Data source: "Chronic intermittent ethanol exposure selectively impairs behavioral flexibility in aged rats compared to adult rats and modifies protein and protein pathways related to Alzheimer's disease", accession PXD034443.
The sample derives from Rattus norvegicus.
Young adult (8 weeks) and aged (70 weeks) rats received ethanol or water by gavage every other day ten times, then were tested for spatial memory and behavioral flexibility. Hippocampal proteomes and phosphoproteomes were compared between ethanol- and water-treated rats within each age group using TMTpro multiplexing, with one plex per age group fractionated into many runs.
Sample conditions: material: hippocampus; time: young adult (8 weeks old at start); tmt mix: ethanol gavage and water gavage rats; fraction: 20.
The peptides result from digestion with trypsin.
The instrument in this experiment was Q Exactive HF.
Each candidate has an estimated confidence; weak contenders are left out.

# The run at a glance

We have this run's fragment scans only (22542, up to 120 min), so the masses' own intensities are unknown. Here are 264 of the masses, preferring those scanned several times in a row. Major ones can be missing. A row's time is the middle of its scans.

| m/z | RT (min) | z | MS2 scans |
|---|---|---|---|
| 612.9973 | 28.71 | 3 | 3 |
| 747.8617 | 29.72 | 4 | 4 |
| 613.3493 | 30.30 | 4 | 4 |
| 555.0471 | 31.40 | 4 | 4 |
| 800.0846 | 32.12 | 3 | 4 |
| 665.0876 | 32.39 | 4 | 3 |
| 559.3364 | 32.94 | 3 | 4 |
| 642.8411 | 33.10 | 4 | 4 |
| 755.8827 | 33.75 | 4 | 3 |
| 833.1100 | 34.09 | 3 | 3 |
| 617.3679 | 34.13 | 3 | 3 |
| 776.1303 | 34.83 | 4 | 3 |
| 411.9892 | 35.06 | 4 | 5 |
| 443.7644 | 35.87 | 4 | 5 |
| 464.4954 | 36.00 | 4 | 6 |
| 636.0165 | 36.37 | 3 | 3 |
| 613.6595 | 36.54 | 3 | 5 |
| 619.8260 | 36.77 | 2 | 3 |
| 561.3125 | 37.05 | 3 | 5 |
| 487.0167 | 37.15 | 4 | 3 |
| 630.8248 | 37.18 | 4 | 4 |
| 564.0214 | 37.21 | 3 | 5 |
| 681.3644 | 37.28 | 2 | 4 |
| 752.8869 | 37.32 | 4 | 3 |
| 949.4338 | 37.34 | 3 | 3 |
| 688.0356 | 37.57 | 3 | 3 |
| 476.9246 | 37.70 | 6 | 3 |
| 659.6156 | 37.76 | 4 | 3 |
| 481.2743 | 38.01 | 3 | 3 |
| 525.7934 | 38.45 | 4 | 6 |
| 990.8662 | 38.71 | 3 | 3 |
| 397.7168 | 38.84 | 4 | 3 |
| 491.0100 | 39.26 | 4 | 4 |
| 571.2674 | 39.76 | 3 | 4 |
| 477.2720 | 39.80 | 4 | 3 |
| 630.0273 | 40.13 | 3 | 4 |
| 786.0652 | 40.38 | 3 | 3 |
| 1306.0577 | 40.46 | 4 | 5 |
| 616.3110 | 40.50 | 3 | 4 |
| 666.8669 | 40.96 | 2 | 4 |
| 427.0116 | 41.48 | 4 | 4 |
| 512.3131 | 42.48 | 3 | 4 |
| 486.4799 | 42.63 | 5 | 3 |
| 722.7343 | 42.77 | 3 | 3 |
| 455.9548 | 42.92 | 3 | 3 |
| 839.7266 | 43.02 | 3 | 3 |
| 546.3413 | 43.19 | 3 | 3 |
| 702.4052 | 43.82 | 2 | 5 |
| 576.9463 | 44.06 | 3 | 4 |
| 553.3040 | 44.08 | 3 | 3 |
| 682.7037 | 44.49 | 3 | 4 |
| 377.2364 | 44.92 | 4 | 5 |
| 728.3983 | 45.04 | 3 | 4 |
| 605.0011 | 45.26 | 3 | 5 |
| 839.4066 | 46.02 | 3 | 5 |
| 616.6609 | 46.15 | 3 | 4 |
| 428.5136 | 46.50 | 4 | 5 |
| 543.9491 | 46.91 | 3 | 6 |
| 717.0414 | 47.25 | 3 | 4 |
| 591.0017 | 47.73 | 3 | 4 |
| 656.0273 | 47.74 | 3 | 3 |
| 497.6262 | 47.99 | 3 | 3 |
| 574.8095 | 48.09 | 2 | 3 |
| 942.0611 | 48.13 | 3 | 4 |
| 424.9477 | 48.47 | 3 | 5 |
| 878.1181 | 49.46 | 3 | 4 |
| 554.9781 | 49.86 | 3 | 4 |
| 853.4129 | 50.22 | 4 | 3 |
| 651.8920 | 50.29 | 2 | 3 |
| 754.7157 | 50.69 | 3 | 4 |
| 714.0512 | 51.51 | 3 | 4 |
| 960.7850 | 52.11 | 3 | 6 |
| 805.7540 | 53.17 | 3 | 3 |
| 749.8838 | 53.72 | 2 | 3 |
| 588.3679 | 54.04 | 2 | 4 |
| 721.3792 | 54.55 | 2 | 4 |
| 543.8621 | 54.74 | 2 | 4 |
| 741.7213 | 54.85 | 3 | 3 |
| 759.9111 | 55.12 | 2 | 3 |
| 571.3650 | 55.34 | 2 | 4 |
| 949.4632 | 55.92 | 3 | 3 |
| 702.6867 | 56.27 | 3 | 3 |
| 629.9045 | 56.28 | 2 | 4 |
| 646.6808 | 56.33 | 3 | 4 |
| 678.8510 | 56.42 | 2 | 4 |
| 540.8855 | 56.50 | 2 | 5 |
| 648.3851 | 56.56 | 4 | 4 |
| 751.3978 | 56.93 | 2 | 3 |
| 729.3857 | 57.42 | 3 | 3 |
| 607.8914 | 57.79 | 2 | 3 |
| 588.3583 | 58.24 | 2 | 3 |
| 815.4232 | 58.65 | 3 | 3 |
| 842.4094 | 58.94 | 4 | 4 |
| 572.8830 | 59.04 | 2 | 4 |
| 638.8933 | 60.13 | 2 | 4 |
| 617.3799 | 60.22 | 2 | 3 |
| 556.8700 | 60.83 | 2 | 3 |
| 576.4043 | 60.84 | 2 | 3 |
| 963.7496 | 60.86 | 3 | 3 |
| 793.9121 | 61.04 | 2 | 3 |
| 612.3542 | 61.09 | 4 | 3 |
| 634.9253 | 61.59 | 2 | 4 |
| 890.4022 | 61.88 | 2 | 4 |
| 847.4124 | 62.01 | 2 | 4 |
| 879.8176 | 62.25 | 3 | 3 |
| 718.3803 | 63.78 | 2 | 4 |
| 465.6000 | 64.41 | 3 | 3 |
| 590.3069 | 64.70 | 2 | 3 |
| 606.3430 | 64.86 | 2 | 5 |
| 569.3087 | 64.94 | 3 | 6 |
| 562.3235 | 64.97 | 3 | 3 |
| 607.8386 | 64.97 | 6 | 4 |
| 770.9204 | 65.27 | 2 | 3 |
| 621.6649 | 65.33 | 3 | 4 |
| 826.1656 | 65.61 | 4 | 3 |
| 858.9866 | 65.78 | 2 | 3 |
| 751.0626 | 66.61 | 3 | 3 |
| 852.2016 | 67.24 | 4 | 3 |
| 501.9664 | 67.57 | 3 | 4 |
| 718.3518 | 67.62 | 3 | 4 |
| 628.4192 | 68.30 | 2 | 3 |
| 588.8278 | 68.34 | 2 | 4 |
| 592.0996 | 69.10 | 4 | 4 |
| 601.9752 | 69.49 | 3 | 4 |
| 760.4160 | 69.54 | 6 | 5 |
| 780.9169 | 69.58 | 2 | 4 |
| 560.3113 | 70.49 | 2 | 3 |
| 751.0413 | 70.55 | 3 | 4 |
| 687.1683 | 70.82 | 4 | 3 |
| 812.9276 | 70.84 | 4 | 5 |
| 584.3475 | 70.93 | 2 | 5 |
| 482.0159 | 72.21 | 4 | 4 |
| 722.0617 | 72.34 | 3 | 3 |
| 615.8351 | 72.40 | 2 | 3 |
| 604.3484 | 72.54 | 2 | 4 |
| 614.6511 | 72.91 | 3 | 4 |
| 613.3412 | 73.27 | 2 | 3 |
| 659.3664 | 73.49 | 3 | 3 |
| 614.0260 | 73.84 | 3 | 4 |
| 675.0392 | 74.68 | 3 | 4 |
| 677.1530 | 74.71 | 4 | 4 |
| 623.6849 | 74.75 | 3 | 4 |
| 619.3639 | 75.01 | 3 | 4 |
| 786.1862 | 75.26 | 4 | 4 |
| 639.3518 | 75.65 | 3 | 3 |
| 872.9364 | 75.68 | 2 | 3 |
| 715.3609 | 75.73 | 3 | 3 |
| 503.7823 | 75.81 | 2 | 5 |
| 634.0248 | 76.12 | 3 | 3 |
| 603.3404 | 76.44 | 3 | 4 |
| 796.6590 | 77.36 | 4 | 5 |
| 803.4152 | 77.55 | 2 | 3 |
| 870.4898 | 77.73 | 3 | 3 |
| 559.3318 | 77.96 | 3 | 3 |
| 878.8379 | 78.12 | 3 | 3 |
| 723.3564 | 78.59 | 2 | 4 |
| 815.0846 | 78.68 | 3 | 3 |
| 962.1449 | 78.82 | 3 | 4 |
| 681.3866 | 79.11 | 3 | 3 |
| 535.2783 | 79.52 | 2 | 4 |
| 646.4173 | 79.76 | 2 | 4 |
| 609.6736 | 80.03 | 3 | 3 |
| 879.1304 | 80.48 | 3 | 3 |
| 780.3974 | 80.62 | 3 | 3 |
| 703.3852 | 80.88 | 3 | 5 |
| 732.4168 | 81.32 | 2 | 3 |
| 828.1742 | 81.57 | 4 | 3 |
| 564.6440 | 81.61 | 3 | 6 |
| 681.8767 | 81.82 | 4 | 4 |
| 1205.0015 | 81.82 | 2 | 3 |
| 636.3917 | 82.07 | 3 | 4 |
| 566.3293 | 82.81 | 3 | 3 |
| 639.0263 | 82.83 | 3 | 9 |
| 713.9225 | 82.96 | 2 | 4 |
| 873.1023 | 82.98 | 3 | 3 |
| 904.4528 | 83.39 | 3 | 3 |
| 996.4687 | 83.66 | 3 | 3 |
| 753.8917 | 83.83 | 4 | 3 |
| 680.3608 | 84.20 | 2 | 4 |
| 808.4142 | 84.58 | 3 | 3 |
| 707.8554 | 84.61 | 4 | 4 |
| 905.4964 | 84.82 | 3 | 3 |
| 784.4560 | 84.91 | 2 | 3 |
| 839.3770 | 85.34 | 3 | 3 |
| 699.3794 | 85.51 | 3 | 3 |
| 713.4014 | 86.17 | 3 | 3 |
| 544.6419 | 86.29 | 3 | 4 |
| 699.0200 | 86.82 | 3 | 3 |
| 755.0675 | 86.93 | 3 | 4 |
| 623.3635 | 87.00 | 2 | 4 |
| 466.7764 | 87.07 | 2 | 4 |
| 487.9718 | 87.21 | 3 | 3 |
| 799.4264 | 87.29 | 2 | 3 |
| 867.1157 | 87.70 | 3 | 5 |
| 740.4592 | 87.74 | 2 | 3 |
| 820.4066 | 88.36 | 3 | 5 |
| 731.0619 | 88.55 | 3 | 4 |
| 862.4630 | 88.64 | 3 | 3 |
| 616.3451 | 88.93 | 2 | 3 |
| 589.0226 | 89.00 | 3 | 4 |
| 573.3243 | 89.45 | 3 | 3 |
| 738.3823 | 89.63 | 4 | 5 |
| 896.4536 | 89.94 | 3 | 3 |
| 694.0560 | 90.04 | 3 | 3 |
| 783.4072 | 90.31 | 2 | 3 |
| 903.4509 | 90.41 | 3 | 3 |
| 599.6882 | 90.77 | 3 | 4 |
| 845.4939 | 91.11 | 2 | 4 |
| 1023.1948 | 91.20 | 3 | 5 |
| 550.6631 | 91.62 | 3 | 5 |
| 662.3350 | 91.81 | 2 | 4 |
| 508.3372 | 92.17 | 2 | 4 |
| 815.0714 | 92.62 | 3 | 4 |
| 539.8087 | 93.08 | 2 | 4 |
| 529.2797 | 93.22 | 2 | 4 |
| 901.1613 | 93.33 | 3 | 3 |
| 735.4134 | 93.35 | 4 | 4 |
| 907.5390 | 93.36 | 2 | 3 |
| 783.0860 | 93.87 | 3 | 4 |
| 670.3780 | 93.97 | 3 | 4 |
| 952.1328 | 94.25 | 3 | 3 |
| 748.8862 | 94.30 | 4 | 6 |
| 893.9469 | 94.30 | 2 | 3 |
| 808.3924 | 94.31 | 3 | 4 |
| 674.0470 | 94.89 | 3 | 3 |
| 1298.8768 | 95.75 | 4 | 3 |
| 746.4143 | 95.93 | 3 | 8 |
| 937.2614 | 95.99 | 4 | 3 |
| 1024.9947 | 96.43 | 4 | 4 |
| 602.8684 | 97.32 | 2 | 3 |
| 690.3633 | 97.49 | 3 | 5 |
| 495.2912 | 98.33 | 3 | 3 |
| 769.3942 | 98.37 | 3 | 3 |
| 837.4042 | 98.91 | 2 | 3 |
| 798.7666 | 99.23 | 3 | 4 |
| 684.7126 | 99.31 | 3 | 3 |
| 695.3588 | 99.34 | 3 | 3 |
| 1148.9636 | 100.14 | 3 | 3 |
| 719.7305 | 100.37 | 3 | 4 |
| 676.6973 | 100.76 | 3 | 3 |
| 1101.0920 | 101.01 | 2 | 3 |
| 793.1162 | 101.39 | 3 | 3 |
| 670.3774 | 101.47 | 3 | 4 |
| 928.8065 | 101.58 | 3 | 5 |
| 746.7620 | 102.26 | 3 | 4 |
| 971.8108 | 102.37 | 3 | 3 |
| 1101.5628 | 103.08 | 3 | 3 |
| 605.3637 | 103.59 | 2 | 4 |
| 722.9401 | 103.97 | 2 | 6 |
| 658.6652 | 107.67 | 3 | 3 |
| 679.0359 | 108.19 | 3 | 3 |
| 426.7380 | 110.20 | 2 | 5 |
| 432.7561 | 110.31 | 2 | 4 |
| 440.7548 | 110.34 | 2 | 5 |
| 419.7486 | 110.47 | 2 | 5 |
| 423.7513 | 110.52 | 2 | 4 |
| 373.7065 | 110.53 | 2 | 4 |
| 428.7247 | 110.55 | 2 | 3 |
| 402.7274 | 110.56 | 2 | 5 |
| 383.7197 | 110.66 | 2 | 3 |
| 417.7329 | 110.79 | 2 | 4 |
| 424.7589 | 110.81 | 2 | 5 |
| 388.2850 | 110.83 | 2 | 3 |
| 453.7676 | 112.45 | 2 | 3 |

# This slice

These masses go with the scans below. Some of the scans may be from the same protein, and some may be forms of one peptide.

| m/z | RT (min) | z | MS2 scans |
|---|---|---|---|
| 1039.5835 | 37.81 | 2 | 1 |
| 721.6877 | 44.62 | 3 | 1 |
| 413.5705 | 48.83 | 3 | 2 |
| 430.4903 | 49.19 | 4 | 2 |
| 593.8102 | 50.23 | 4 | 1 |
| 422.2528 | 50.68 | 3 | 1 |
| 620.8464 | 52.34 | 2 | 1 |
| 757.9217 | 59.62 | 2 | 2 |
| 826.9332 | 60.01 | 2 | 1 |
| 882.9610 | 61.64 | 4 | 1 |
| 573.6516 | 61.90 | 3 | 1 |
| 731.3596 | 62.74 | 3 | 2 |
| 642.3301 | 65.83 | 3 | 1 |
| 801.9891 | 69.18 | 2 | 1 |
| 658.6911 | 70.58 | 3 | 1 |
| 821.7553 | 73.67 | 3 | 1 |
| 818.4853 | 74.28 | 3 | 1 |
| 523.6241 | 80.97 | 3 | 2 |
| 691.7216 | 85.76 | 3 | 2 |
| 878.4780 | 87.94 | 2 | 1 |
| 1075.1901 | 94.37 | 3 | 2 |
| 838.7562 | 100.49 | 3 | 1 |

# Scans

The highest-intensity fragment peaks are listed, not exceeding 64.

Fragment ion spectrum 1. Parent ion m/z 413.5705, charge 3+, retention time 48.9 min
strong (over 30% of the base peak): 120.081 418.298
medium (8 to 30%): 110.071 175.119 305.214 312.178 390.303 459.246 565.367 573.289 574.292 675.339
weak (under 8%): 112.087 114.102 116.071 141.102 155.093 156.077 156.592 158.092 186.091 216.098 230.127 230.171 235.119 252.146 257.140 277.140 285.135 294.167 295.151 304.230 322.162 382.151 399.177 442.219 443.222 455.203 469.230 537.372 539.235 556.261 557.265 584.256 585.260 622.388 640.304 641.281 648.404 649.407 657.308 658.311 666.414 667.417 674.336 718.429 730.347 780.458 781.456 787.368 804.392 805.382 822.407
Proposed sequence: (tmtpro)-LFTNFHR
Conf.: 0.99
Source protein: Phosphatidylinositol transfer protein alpha isoform (Pitpna, P16446)
Identified fragments: 110.071 -> immonium H, 112.087 -> immonium R-NH3, 120.081 -> immonium F, 156.592 -> y(2)²⁺, 158.092 -> y(1)-NH3, 175.119 -> y(1), 216.098 -> internal TN, 230.127 -> y(3)²⁺, 257.140 -> internal FH-CO, 285.135 -> internal FH, 294.167 -> y(2)-H2O, 295.151 -> y(2)-NH3, 305.214 -> whole tag, 312.178 -> y(2), 390.303 -> a(1), 399.177 -> internal NFH, 418.298 -> b(1), 442.219 -> y(3)-NH3, 459.246 -> y(3), 537.372 -> a(2), 556.261 -> y(4)-NH3, 565.367 -> b(2), 573.289 -> y(4), 648.404 -> b(3)-H2O, 657.308 -> y(5)-NH3, 666.414 -> b(3), 674.336 -> y(5), 780.458 -> b(4)

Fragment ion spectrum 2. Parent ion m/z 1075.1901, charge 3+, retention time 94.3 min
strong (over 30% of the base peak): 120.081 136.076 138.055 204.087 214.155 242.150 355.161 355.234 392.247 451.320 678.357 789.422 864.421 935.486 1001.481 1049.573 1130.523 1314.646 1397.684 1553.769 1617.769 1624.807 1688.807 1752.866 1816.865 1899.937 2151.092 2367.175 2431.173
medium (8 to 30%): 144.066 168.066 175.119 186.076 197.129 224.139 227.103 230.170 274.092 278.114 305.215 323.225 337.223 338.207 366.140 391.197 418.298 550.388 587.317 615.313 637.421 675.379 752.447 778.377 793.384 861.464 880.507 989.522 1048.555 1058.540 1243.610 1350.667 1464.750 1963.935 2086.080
Proposed sequence: (tmtpro)-SPWNFLGDELYEQSDEEQDSVK(tmtpro)
Conf.: 0.90
Source protein: CLPTM1 regulator of GABA type A receptor forward trafficking (Clptm1, A0ABK0M049)
Identified fragments: 120.081 -> immonium F, 136.076 -> immonium Y, 305.215 -> whole tag, 392.247 -> b(1), 451.320 -> y(1), 550.388 -> y(2), 637.421 -> y(3), 675.379 -> b(3), 752.447 -> y(4), 789.422 -> b(4), 880.507 -> y(5), 1049.573 -> b(6), 1350.667 -> b(9)

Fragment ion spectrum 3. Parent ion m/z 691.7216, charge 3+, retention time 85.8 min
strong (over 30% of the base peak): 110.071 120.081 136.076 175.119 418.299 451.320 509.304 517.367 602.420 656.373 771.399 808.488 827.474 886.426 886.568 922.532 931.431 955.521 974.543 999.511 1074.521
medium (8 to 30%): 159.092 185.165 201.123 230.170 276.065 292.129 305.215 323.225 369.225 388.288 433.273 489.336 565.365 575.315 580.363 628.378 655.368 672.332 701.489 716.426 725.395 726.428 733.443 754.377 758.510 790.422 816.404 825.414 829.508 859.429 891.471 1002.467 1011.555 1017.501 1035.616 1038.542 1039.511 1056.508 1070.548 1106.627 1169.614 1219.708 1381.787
Proposed sequence: (tmtpro)-LVYQNIFTAM(ox)QAVVR
Conf.: 0.95
Source protein: Guanine nucleotide-binding protein subunit alpha-11 (Gna11, Q9JID2)
Identified fragments: 120.081 -> immonium F, 136.076 -> immonium Y, 175.119 -> y(1), 305.215 -> whole tag, 418.299 -> b(1), 517.367 -> b(2), 726.428 -> y(7)-CH4SO, 790.422 -> y(7), 808.488 -> b(4), 827.474 -> y(8)-CH4SO, 891.471 -> y(8), 922.532 -> b(5), 974.543 -> y(9)-CH4SO, 1035.616 -> b(6), 1038.542 -> y(9)

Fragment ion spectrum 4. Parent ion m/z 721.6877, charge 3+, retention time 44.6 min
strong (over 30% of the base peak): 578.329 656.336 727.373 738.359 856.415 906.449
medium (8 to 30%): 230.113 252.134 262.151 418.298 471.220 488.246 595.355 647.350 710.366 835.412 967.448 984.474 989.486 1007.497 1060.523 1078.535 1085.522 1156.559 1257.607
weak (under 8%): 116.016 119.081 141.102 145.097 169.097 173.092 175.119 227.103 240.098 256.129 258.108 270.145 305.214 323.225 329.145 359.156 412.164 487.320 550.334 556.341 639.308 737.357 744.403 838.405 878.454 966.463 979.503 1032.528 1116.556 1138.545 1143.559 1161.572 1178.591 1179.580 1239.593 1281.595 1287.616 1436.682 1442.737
Proposed sequence: (tmtpro)-LC(cam)C(cam)PATATQEAPAPESR
Conf.: 0.99
Source protein: Zinc finger protein 428 (Zfp428, D4A7Q6)
Identified fragments: 141.102 -> internal PA-CO, 145.097 -> internal AT-CO, 169.097 -> internal PA, 173.092 -> internal AT, 175.119 -> y(1), 227.103 -> internal PE, 230.113 -> internal TQ, 240.098 -> internal QE-H2O, 252.134 -> internal PAT-H2O, 258.108 -> internal QE, 262.151 -> y(2), 270.145 -> internal PAT, 305.214 -> whole tag, 329.145 -> internal QEA, 359.156 -> internal TQE, 418.298 -> b(1), 471.220 -> y(4)-NH3, 488.246 -> y(4), 550.334 -> a(2), 578.329 -> b(2), 639.308 -> y(6)-NH3, 656.336 -> y(6), 710.366 -> a(3), 727.373 -> y(7), 738.359 -> b(3), 835.412 -> b(4), 838.405 -> y(8)-H2O, 856.415 -> y(8), 878.454 -> a(5), 906.449 -> b(5), 966.463 -> y(9)-H2O, 967.448 -> y(9)-NH3, 979.503 -> a(6), 984.474 -> y(9), 989.486 -> b(6)-H2O, 1007.497 -> b(6), 1060.523 -> b(7)-H2O, 1078.535 -> b(7), 1085.522 -> y(10), 1138.545 -> y(11)-H2O, 1156.559 -> y(11), 1161.572 -> b(8)-H2O, 1179.580 -> b(8), 1239.593 -> y(12)-H2O, 1257.607 -> y(12), 1436.682 -> b(10)

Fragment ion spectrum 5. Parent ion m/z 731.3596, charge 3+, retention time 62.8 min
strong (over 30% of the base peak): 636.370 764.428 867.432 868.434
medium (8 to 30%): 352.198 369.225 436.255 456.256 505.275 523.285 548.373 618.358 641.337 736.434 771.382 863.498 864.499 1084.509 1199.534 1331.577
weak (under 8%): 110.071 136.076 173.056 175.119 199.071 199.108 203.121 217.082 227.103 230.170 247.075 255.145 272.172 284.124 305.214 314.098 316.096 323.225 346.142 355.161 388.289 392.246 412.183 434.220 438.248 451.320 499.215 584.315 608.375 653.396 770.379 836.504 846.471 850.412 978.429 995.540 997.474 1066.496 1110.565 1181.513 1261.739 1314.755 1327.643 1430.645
Proposed sequence: (tmtpro)-MSLQVMDSEPEGQSPPR
Conf.: 0.99
Source protein: Phospholipid phosphatase-related protein type 4 (Plppr4, Q7TMB7)
Identified fragments: 175.119 -> y(1), 199.071 -> internal SE-H2O, 199.108 -> internal EP-CO, 217.082 -> internal SE, 227.103 -> internal EP, 247.075 -> internal MD, 255.145 -> y(2)-NH3, 272.172 -> y(2), 284.124 -> internal PEG, 305.214 -> whole tag, 346.142 -> internal VMD, 352.198 -> y(3)-NH3, 369.225 -> y(3), 412.183 -> internal PEGQ, 434.220 -> y(8)²⁺, 436.255 -> b(1), 438.248 -> y(4)-H2O, 456.256 -> y(4), 499.215 -> internal PEGQS, 505.275 -> b(2)-H2O, 523.285 -> b(2), 584.315 -> y(5), 608.375 -> a(3), 618.358 -> b(3)-H2O, 636.370 -> b(3), 641.337 -> y(6), 736.434 -> a(4), 764.428 -> b(4), 770.379 -> y(7), 846.471 -> b(5)-NH3, 850.412 -> y(8)-NH3, 863.498 -> b(5), 867.432 -> y(8), 1181.513 -> y(11)-NH3

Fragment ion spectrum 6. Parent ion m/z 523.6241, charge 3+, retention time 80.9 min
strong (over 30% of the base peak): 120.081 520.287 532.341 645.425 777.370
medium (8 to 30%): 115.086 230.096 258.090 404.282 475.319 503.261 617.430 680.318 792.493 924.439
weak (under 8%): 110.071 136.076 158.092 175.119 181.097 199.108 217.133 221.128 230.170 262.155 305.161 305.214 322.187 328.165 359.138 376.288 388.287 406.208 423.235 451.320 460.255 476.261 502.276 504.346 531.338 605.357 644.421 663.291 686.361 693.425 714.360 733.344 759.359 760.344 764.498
Proposed sequence: (tmtpro)-VAGIFPC(cam)PTFR
Conf.: 0.99
Source protein: CLPTM1 regulator of GABA type A receptor forward trafficking (Clptm1, A0ABK0M049)
Identified fragments: 120.081 -> immonium F, 158.092 -> y(1)-NH3, 175.119 -> y(1), 181.097 -> internal PT-H2O, 199.108 -> internal PT, 230.096 -> internal PC(cam)-CO, 258.090 -> internal PC(cam), 305.161 -> y(2)-NH3, 305.214 -> whole tag, 322.187 -> y(2), 359.138 -> internal C(cam)PT, 376.288 -> a(1), 404.282 -> b(1), 406.208 -> y(3)-NH3, 423.235 -> y(3), 475.319 -> b(2), 502.276 -> y(4)-H2O, 503.261 -> y(4)-NH3, 504.346 -> a(3), 520.287 -> y(4), 532.341 -> b(3), 617.430 -> a(4), 645.425 -> b(4), 663.291 -> y(5)-NH3, 680.318 -> y(5), 759.359 -> y(6)-H2O, 760.344 -> y(6)-NH3, 764.498 -> a(5), 777.370 -> y(6), 792.493 -> b(5), 924.439 -> y(7)

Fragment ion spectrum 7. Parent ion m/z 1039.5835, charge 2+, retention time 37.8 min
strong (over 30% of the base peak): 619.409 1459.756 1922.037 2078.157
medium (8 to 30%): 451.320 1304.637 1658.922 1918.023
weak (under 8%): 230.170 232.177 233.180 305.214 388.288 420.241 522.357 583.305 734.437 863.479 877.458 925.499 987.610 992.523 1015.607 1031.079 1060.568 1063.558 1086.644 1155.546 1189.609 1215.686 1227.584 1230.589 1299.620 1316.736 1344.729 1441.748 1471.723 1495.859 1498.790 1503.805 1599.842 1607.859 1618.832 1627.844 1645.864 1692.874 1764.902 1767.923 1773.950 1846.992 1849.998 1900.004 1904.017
Proposed sequence: (tmtpro)-DYK(tmtpro)AEEDPAK(tmtpro)
Conf.: 0.99
Source protein: Phosphatidylinositol transfer protein alpha isoform (Pitpna, P16446)
Identified fragments: 305.214 -> whole tag, 420.241 -> b(1), 451.320 -> y(1), 522.357 -> y(2), 583.305 -> b(2), 619.409 -> y(3), 734.437 -> y(4), 863.479 -> y(5), 987.610 -> a(3), 992.523 -> y(6), 1015.607 -> b(3), 1063.558 -> y(7), 1086.644 -> b(4), 1215.686 -> b(5), 1316.736 -> a(6), 1344.729 -> b(6), 1441.748 -> b(7)-H2O, 1459.756 -> b(7), 1495.859 -> y(8), 1599.842 -> a(9), 1627.844 -> b(9), 1658.922 -> y(9), 2078.157 -> precursor

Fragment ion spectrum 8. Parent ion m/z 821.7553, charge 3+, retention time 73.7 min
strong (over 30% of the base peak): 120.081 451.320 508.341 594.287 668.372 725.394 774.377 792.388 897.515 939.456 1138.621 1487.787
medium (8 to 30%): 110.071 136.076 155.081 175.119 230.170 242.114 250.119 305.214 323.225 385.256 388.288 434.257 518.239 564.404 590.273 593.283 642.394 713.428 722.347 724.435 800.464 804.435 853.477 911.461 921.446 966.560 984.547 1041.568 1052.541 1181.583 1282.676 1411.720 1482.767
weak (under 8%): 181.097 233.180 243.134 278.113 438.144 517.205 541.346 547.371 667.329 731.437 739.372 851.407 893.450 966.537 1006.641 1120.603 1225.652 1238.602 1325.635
Proposed sequence: (tmtpro)-EC(cam)PTFLEGSPGSPSATGVPLR
Conf.: 0.99
Source protein: Apoptosis-associated tyrosine kinase (Aatk, A0ABK0M0C0)
Identified fragments: 120.081 -> immonium F, 155.081 -> internal PG, 175.119 -> y(1), 242.114 -> internal GSP, 243.134 -> internal LE, 305.214 -> whole tag, 385.256 -> y(3), 434.257 -> b(1), 541.346 -> y(5), 594.287 -> b(2), 642.394 -> y(6), 713.428 -> y(7), 774.377 -> b(4)-H2O, 792.388 -> b(4), 800.464 -> y(8), 897.515 -> y(9), 911.461 -> a(5), 921.446 -> b(5)-H2O, 939.456 -> b(5), 966.537 -> y(10)-H2O, 984.547 -> y(10), 1041.568 -> y(11), 1052.541 -> b(6), 1120.603 -> y(12)-H2O, 1138.621 -> y(12), 1181.583 -> b(7), 1225.652 -> y(13), 1238.602 -> b(8), 1282.676 -> y(14), 1325.635 -> b(9), 1411.720 -> y(15)

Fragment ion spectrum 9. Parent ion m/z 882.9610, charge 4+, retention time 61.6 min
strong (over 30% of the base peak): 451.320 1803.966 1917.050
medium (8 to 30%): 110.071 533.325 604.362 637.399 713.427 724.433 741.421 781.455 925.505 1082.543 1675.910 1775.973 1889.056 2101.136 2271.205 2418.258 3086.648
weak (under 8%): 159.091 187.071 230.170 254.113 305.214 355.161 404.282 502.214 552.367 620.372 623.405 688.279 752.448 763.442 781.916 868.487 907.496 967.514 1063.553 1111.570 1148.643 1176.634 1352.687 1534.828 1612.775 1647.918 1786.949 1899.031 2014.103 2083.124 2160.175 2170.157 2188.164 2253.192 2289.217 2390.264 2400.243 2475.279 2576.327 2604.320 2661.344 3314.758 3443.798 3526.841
Proposed sequence: (tmtpro)-VEAHPEN(deam)NRPIIQIPSSTEGEGSGSWK(tmtpro)
Conf.: 0.95
Source protein: Phospholipid phosphatase-related protein type 4 (Plppr4, Q7TMB7)
Identified fragments: 110.071 -> immonium H, 159.091 -> immonium W, 187.071 -> internal EG, 305.214 -> whole tag, 404.282 -> b(1), 451.320 -> y(1), 502.214 -> internal PSSTE, 533.325 -> b(2), 604.362 -> b(3), 620.372 -> y(2)-NH3, 637.399 -> y(2), 713.427 -> a(4), 724.433 -> y(3), 741.421 -> b(4), 763.442 -> y(4)-H2O, 781.455 -> y(4), 781.916 -> b(11)²⁺, 868.487 -> y(5), 907.496 -> y(6)-H2O, 925.505 -> y(6), 967.514 -> b(6), 1082.543 -> b(7), 1111.570 -> y(8), 1352.687 -> b(9), 1612.775 -> y(13), 1647.918 -> a(12), 1675.910 -> b(12), 1775.973 -> a(13), 1786.949 -> b(13)-NH3, 1803.966 -> b(13), 1889.056 -> a(14), 1899.031 -> b(14)-H2O, 1917.050 -> b(14), 2014.103 -> b(15), 2083.124 -> b(16)-H2O, 2101.136 -> b(16), 2160.175 -> a(17), 2170.157 -> b(17)-H2O, 2188.164 -> b(17), 2271.205 -> b(18)-H2O, 2289.217 -> b(18), 2390.264 -> a(19), 2400.243 -> b(19)-H2O, 2418.258 -> b(19), 2475.279 -> b(20), 2576.327 -> a(21), 2604.320 -> b(21), 2661.344 -> b(22)

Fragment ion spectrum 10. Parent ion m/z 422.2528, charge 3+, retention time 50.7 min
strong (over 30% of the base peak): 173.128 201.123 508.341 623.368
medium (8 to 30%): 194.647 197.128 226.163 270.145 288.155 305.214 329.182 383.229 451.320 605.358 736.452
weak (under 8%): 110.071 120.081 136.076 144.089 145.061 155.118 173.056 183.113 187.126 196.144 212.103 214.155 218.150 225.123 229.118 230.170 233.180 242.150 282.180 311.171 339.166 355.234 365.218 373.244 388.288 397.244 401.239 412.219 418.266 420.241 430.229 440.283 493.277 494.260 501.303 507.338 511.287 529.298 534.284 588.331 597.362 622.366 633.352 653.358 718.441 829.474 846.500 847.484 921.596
Proposed sequence: TVSLQIDGK(tmtpro)
Conf.: 0.99
Source protein: DIRAS family GTPase 2 (Diras2, A0A8I5ZKR8)
Identified fragments: 145.061 -> internal DG-CO, 173.056 -> internal DG, 173.128 -> a(2), 183.113 -> b(2)-H2O, 201.123 -> b(2), 214.155 -> internal LQ-CO, 226.163 -> y(1)²⁺, 229.118 -> internal ID, 242.150 -> internal LQ, 270.145 -> b(3)-H2O, 288.155 -> b(3), 305.214 -> whole tag, 311.171 -> internal SLQ-H2O, 329.182 -> internal SLQ, 355.234 -> internal LQI, 373.244 -> a(4), 383.229 -> b(4)-H2O, 401.239 -> b(4), 451.320 -> y(1), 501.303 -> a(5), 508.341 -> y(2), 511.287 -> b(5)-H2O, 529.298 -> b(5), 605.358 -> y(3)-H2O, 623.368 -> y(3), 718.441 -> y(4)-H2O, 736.452 -> y(4), 846.500 -> y(5)-H2O, 847.484 -> y(5)-NH3

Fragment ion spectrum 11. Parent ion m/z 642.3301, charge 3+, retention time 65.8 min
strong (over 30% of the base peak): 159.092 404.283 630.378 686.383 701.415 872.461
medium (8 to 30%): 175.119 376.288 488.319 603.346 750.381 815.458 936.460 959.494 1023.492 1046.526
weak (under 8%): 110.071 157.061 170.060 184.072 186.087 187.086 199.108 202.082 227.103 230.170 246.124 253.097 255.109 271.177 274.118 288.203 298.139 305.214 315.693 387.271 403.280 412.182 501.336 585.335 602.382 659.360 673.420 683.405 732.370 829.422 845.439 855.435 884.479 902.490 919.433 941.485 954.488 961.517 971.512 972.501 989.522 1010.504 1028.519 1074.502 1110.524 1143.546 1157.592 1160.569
Proposed sequence: (tmtpro)-VPEANSSWM(ox)DTVIR
Conf.: 0.99
Source protein: Dihydrolipoyllysine-residue acetyltransferase component of pyruvate dehydrogenase complex, mitochondrial (Dlat, P08461)
Identified fragments: 159.092 -> immonium W, 175.119 -> y(1), 184.072 -> internal NS-H2O, 186.087 -> internal AN, 199.108 -> internal PE-CO, 202.082 -> internal NS, 227.103 -> internal PE, 246.124 -> internal SW-CO, 271.177 -> y(2)-NH3, 274.118 -> internal SW, 288.203 -> y(2), 298.139 -> internal PEA, 305.214 -> whole tag, 376.288 -> a(1), 387.271 -> y(3), 404.283 -> b(1), 412.182 -> internal PEAN, 488.319 -> y(4), 501.336 -> b(2), 585.335 -> y(5)-H2O, 602.382 -> a(3), 603.346 -> y(5), 630.378 -> b(3), 673.420 -> a(4), 683.405 -> b(4)-H2O, 686.383 -> y(6)-CH4SO, 701.415 -> b(4), 732.370 -> y(6)-H2O, 750.381 -> y(6), 815.458 -> b(5), 872.461 -> y(7)-CH4SO, 884.479 -> b(6)-H2O, 902.490 -> b(6), 919.433 -> y(7)-NH3, 936.460 -> y(7), 959.494 -> y(8)-CH4SO, 971.512 -> b(7)-H2O, 972.501 -> b(7)-NH3, 989.522 -> b(7), 1023.492 -> y(8), 1046.526 -> y(9)-CH4SO, 1110.524 -> y(9), 1157.592 -> b(8)-H2O, 1160.569 -> y(10)-CH4SO

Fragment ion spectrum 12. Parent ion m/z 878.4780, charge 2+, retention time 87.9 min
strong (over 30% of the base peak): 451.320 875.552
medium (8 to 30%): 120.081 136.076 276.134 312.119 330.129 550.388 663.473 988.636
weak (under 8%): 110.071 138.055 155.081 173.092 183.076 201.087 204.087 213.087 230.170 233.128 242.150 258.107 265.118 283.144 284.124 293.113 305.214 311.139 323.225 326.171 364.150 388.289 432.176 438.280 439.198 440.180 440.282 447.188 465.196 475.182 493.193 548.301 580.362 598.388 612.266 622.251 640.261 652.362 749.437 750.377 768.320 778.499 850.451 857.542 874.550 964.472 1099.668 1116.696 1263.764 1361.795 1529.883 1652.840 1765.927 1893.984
Proposed sequence: EAEYFQLPDLVK(tmtpro)
Conf.: 0.99
Source protein: Potassium channel tetramerization domain containing 16 (Kctd16, A0ABK0M5I7)
Identified fragments: 120.081 -> immonium F, 136.076 -> immonium Y, 173.092 -> a(2), 183.076 -> b(2)-H2O, 201.087 -> b(2), 213.087 -> internal PD, 242.150 -> internal QL, 265.118 -> internal EY-CO, 276.134 -> internal FQ, 283.144 -> internal YF-CO, 293.113 -> internal EY, 305.214 -> whole tag, 311.139 -> internal YF, 312.119 -> b(3)-H2O, 326.171 -> internal LPD, 330.129 -> b(3), 364.150 -> internal AEY, 439.198 -> internal YFQ, 440.180 -> internal EYF, 451.320 -> y(1), 465.196 -> a(4), 475.182 -> b(4)-H2O, 493.193 -> b(4), 550.388 -> y(2), 612.266 -> a(5), 622.251 -> b(5)-H2O, 640.261 -> b(5), 663.473 -> y(3), 768.320 -> b(6), 778.499 -> y(4), 857.542 -> y(5)-H2O, 875.552 -> y(5), 988.636 -> y(6), 1099.668 -> y(7)-NH3, 1116.696 -> y(7), 1263.764 -> y(8)

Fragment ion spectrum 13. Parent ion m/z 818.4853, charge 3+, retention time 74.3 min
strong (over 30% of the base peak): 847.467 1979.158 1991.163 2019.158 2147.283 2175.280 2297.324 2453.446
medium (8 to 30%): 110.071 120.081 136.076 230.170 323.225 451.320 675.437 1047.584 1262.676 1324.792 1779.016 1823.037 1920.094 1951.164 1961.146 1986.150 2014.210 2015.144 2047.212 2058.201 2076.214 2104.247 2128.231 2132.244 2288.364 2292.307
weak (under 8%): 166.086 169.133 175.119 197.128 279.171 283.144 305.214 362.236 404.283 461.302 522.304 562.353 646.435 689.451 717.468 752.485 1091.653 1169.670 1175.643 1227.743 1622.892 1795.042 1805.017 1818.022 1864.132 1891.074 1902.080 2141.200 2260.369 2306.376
Proposed sequence: no confident match

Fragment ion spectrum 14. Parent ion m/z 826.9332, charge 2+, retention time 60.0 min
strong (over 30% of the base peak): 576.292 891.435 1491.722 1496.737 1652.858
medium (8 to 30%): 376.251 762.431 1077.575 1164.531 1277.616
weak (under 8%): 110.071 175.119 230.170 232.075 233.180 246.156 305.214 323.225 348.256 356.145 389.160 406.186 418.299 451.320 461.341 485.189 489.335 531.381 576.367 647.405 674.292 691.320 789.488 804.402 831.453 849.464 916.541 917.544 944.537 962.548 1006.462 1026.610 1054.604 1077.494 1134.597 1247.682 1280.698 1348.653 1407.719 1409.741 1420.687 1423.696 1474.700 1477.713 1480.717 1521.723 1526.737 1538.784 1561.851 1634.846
Proposed sequence: (tmtpro)-AISADSIDGIC(cam)AR
Conf.: 0.99
Source protein: DCN1-like protein 3 (Dcun1d3, Q4V8B2)
Identified fragments: 175.119 -> y(1), 232.075 -> internal C(cam)A, 246.156 -> y(2), 305.214 -> whole tag, 348.256 -> a(1), 376.251 -> b(1), 389.160 -> y(3)-NH3, 406.186 -> y(3), 461.341 -> a(2), 489.335 -> b(2), 576.292 -> y(5), 576.367 -> b(3), 647.405 -> b(4), 674.292 -> y(6)-NH3, 691.320 -> y(6), 762.431 -> b(5), 804.402 -> y(7), 831.453 -> b(6)-H2O, 849.464 -> b(6), 891.435 -> y(8), 944.537 -> b(7)-H2O, 962.548 -> b(7), 1006.462 -> y(9), 1077.494 -> y(10), 1077.575 -> b(8), 1134.597 -> b(9), 1164.531 -> y(11), 1247.682 -> b(10), 1277.616 -> y(12), 1407.719 -> b(11), 1652.858 -> precursor

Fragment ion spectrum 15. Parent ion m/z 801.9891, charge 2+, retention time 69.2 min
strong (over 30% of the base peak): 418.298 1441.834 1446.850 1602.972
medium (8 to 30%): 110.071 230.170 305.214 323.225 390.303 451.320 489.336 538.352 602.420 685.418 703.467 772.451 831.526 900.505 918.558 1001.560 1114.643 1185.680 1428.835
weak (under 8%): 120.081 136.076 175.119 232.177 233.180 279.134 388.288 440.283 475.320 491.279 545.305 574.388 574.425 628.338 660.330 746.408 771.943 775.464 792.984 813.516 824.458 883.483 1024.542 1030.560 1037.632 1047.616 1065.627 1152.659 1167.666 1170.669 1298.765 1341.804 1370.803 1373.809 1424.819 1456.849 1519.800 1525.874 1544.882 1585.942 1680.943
Proposed sequence: (tmtpro)-IALTQSFSK(tmtpro)
Conf.: 0.99
Source protein: Disco-interacting protein 2 homolog C (Dip2c, D3ZZB0)
Identified fragments: 120.081 -> immonium F, 305.214 -> whole tag, 390.303 -> a(1), 418.298 -> b(1), 451.320 -> y(1), 489.336 -> b(2), 538.352 -> y(2), 574.425 -> a(3), 602.420 -> b(3), 685.418 -> y(3), 703.467 -> b(4), 772.451 -> y(4), 792.984 -> precursor-H2O²⁺, 813.516 -> b(5)-H2O, 831.526 -> b(5), 883.483 -> y(5)-NH3, 900.505 -> y(5), 918.558 -> b(6), 1001.560 -> y(6), 1037.632 -> a(7), 1047.616 -> b(7)-H2O, 1065.627 -> b(7), 1114.643 -> y(7), 1152.659 -> b(8), 1167.666 -> y(8)-H2O, 1185.680 -> y(8), 1602.972 -> precursor

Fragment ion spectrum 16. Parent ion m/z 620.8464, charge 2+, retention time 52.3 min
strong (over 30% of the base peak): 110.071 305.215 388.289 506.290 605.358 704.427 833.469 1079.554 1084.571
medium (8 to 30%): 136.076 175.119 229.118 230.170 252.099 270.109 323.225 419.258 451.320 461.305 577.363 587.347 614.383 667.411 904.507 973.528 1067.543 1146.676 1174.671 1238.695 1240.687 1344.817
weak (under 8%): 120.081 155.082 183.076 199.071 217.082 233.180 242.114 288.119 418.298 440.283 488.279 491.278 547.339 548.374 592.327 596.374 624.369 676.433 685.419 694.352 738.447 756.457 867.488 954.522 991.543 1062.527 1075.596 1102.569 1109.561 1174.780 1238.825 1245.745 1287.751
Proposed sequence: (tmtpro)-IELENYR
Conf.: 0.80
Source protein: F-actin monooxygenase (Mical3, A0A8I6A4K7), if the peptide is right
Identified fragments: 136.076 -> immonium Y, 175.119 -> y(1), 305.215 -> whole tag, 418.298 -> b(1), 547.339 -> b(2), 694.352 -> y(5), 1240.687 -> precursor

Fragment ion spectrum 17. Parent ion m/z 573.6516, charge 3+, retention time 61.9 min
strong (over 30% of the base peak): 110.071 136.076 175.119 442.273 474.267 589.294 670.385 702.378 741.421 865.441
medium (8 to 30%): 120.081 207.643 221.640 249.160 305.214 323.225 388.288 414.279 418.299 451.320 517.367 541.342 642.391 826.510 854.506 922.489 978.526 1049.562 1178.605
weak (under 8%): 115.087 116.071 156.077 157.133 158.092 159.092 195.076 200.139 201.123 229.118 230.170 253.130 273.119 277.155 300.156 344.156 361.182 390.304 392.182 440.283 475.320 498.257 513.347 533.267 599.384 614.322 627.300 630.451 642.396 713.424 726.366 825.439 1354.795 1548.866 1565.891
Proposed sequence: (tmtpro)-HVEAIYIDIADR
Conf.: 0.99
Source protein: Phosphatidylinositol transfer protein alpha isoform (Pitpna, P16446)
Identified fragments: 110.071 -> immonium H, 136.076 -> immonium Y, 158.092 -> y(1)-NH3, 175.119 -> y(1), 201.123 -> internal VE-CO, 221.640 -> b(1)²⁺, 229.118 -> internal VE, 249.160 -> internal IY-CO, 273.119 -> y(2)-NH3, 277.155 -> internal IY, 300.156 -> internal VEA, 305.214 -> whole tag, 344.156 -> y(3)-NH3, 361.182 -> y(3), 392.182 -> internal YID, 414.279 -> a(1), 442.273 -> b(1), 474.267 -> y(4), 513.347 -> a(2), 541.342 -> b(2), 589.294 -> y(5), 642.391 -> a(3), 670.385 -> b(3), 702.378 -> y(6), 713.424 -> a(4), 741.421 -> b(4), 826.510 -> a(5), 854.506 -> b(5), 865.441 -> y(7), 978.526 -> y(8), 1049.562 -> y(9), 1178.605 -> y(10)

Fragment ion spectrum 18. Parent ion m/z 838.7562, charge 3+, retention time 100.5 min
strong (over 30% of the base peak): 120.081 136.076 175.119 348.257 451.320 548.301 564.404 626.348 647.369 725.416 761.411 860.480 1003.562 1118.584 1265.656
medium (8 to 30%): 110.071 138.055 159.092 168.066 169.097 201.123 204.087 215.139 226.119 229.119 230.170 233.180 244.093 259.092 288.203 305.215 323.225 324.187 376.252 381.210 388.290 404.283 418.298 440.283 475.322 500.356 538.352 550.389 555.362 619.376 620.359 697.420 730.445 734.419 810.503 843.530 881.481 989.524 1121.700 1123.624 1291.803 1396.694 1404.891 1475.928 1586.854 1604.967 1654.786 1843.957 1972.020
Proposed sequence: (tmtpro)-ENVNVEEMFN(deam)C(cam)ITELVLR
Conf.: 0.99
Source protein: Ras-related protein Rab-35 (Rab35, Q5U316)
Identified fragments: 120.081 -> immonium F, 175.119 -> y(1), 288.203 -> y(2), 305.215 -> whole tag, 500.356 -> y(4), 548.301 -> b(2), 619.376 -> a(3), 647.369 -> b(3), 730.445 -> y(6), 761.411 -> b(4), 843.530 -> y(7), 860.480 -> b(5), 989.524 -> b(6), 1003.562 -> y(8), 1265.656 -> y(10), 1654.786 -> y(13)

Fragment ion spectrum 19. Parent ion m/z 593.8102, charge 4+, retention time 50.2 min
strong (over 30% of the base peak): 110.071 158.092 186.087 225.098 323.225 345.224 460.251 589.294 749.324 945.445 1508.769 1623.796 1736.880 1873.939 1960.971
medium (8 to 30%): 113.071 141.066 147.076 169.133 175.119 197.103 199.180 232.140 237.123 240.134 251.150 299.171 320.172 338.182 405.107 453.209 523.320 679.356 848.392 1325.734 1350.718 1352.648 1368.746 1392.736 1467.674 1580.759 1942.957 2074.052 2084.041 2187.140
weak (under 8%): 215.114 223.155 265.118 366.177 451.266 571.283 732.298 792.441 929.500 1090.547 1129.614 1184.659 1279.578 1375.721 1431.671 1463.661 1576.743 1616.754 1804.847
Proposed sequence: (tmtpro)-NALISHLDGTTPVC(cam)EDIGR
Conf.: 0.90
Source protein: Cytochrome b-c1 complex subunit 1, mitochondrial (Uqcrc1, Q68FY0)
Identified fragments: 110.071 -> immonium H, 158.092 -> y(1)-NH3, 175.119 -> y(1), 215.114 -> y(2)-NH3, 232.140 -> y(2), 320.172 -> internal ISH-H2O, 338.182 -> internal ISH, 345.224 -> y(3), 366.177 -> internal HLD, 405.107 -> internal C(cam)ED, 451.266 -> internal LISH, 453.209 -> internal SHLD, 460.251 -> y(4), 571.283 -> y(5)-H2O, 589.294 -> y(5), 732.298 -> y(6)-NH3, 749.324 -> y(6), 848.392 -> y(7), 945.445 -> y(8), 1090.547 -> b(18)-H2O²⁺

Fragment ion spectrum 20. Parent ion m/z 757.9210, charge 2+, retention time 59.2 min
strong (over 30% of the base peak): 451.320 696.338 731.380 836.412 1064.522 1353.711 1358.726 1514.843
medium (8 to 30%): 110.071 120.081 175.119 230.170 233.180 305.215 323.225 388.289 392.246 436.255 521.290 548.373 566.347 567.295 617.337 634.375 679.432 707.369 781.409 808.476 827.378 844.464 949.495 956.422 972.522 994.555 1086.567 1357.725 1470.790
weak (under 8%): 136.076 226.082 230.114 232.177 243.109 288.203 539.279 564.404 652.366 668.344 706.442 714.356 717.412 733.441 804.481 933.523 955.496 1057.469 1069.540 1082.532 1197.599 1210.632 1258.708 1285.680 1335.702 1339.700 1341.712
Proposed sequence: (tmtpro)-SEWELDK(tmtpro)
Conf.: 0.99
Source protein: Nuclear RNA export factor 1 (Nxf1, O88984)
Identified fragments: 305.215 -> whole tag, 392.246 -> b(1), 451.320 -> y(1), 521.290 -> b(2), 566.347 -> y(2), 679.432 -> y(3), 707.369 -> b(3), 808.476 -> y(4), 836.412 -> b(4), 949.495 -> b(5), 994.555 -> y(5), 1064.522 -> b(6), 1514.843 -> precursor
Probably co-isolated: (tmtpro)-MMEMETQNQINSNQLR (3+), giving 175.119 -> y(1), 288.203 -> y(2), 567.295 -> b(2), 617.337 -> y(5), 696.338 -> b(3), 731.380 -> y(6), 827.378 -> b(4), 844.464 -> y(7), 956.422 -> b(5), 972.522 -> y(8), 1057.469 -> b(6), 1086.567 -> y(9)

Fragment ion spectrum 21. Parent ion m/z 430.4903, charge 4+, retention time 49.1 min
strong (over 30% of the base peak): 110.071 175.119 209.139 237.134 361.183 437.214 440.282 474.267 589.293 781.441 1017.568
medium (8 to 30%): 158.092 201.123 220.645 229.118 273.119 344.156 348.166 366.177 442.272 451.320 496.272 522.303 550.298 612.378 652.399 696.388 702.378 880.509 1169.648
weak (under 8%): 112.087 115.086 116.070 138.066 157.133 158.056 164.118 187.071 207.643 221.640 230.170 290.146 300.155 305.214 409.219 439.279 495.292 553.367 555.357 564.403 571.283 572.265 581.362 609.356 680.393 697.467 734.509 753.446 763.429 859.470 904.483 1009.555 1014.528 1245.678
The same neutral mass as scan 17, at another charge, but 13 min earlier. Shared peaks include scan 17's b(1), b(1)²⁺, y(1), y(3), y(4), y(5) and y(6).
Proposed sequence: (tmtpro)-HVEAIYIDIADR
Conf.: 0.98
Source protein: Phosphatidylinositol transfer protein alpha isoform (Pitpna, P16446)
Identified fragments: 110.071 -> immonium H, 112.087 -> immonium R-NH3, 158.092 -> y(1)-NH3, 175.119 -> y(1), 221.640 -> b(1)²⁺, 273.119 -> y(2)-NH3, 290.146 -> y(2), 300.155 -> internal VEA, 305.214 -> whole tag, 344.156 -> y(3)-NH3, 361.183 -> y(3), 442.272 -> b(1), 474.267 -> y(4), 571.283 -> y(5)-H2O, 572.265 -> y(5)-NH3, 589.293 -> y(5), 702.378 -> y(6), 1017.568 -> b(6), 1245.678 -> b(8)

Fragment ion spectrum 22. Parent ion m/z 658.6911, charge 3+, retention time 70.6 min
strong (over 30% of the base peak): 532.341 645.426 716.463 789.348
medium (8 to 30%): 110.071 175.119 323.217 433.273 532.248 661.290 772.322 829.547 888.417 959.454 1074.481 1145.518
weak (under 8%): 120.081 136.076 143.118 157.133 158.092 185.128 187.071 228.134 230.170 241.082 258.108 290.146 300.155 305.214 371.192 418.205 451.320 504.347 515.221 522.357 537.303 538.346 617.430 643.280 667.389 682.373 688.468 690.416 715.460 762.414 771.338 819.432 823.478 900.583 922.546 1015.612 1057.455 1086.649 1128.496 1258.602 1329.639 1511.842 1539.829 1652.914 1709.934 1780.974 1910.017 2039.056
Proposed sequence: (tmtpro)-QVIALADAVQENQDR
Conf.: 0.99
Source protein: Bardet-Biedl syndrome 9 (Bbs9, A0A1B0GWY0)
Identified fragments: 157.133 -> internal IA-CO, 158.092 -> y(1)-NH3, 175.119 -> y(1), 185.128 -> internal IA, 187.071 -> internal AD, 228.134 -> internal VQ, 258.108 -> internal QE, 290.146 -> y(2), 300.155 -> internal LAD, 305.214 -> whole tag, 371.192 -> internal ALAD, 418.205 -> y(3), 433.273 -> b(1), 504.347 -> a(2), 515.221 -> y(4)-NH3, 532.248 -> y(4), 532.341 -> b(2), 617.430 -> a(3), 643.280 -> y(5)-H2O, 645.426 -> b(3), 661.290 -> y(5), 688.468 -> a(4), 716.463 -> b(4), 771.338 -> y(6)-H2O, 772.322 -> y(6)-NH3, 789.348 -> y(6), 829.547 -> b(5), 888.417 -> y(7), 900.583 -> b(6), 959.454 -> y(8), 1015.612 -> b(7), 1057.455 -> y(9)-NH3, 1074.481 -> y(9), 1086.649 -> b(8), 1128.496 -> y(10)-NH3, 1145.518 -> y(10), 1258.602 -> y(11), 1329.639 -> y(12), 1539.829 -> b(12)-NH3

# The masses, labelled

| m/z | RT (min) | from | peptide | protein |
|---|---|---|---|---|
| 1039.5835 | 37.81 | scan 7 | (tmtpro)-DYK(tmtpro)AEEDPAK(tmtpro) | Pitpna |
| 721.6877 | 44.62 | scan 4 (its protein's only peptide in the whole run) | (tmtpro)-LC(cam)C(cam)PATATQEAPAPESR | Zfp428 (rests on one peptide) |
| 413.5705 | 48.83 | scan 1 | (tmtpro)-LFTNFHR | Pitpna |
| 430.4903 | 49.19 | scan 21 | (tmtpro)-HVEAIYIDIADR | Pitpna |
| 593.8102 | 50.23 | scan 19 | (tmtpro)-NALISHLDGTTPVC(cam)EDIGR | Uqcrc1 |
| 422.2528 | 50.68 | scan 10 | TVSLQIDGK(tmtpro) | Diras2 |
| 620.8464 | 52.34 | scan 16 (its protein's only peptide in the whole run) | (tmtpro)-IELENYR (uncertain) | Mical3, if the peptide is right (rests on one peptide) |
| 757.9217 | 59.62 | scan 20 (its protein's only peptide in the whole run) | (tmtpro)-SEWELDK(tmtpro) | Nxf1 (rests on one peptide) |
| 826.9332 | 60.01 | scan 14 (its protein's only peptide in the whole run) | (tmtpro)-AISADSIDGIC(cam)AR | Dcun1d3 (rests on one peptide) |
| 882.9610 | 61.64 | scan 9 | (tmtpro)-VEAHPEN(deam)NRPIIQIPSSTEGEGSGSWK(tmtpro) | Plppr4 |
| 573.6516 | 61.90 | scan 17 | (tmtpro)-HVEAIYIDIADR | Pitpna |
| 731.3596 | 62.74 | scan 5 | (tmtpro)-MSLQVMDSEPEGQSPPR | Plppr4 |
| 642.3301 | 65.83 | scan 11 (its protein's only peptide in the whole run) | (tmtpro)-VPEANSSWM(ox)DTVIR | Dlat (rests on one peptide) |
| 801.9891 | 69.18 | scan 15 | (tmtpro)-IALTQSFSK(tmtpro) | Dip2c |
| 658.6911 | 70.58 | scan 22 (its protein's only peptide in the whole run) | (tmtpro)-QVIALADAVQENQDR | Bbs9 (rests on one peptide) |
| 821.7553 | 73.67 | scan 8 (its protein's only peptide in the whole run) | (tmtpro)-EC(cam)PTFLEGSPGSPSATGVPLR | Aatk (rests on one peptide) |
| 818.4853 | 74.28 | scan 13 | unassigned | - |
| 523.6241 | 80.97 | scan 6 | (tmtpro)-VAGIFPC(cam)PTFR | Clptm1 |
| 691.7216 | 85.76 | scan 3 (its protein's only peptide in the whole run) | (tmtpro)-LVYQNIFTAM(ox)QAVVR | Gna11 (rests on one peptide) |
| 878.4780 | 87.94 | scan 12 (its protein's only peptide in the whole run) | EAEYFQLPDLVK(tmtpro) | Kctd16 (rests on one peptide) |
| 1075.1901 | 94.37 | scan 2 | (tmtpro)-SPWNFLGDELYEQSDEEQDSVK(tmtpro) | Clptm1 |
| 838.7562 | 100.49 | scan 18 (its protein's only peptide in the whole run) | (tmtpro)-ENVNVEEMFN(deam)C(cam)ITELVLR | Rab35 (rests on one peptide) |

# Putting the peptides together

- Scans 1, 7, 17 and 21: 3 peptides of Phosphatidylinositol transfer protein alpha isoform (Pitpna, P16446). These scans cover residues 136-147, 154-163 and 221-227 of its 271 residues.
- Scans 2 and 6: 2 peptides of CLPTM1 regulator of GABA type A receptor forward trafficking (Clptm1, A0ABK0M049). These scans cover residues 345-366 and 468-478 of its 684 residues.
- Scans 5 and 9: 2 peptides of Phospholipid phosphatase-related protein type 4 (Plppr4, Q7TMB7). These scans cover residues 461-477 and 625-651 of its 766 residues.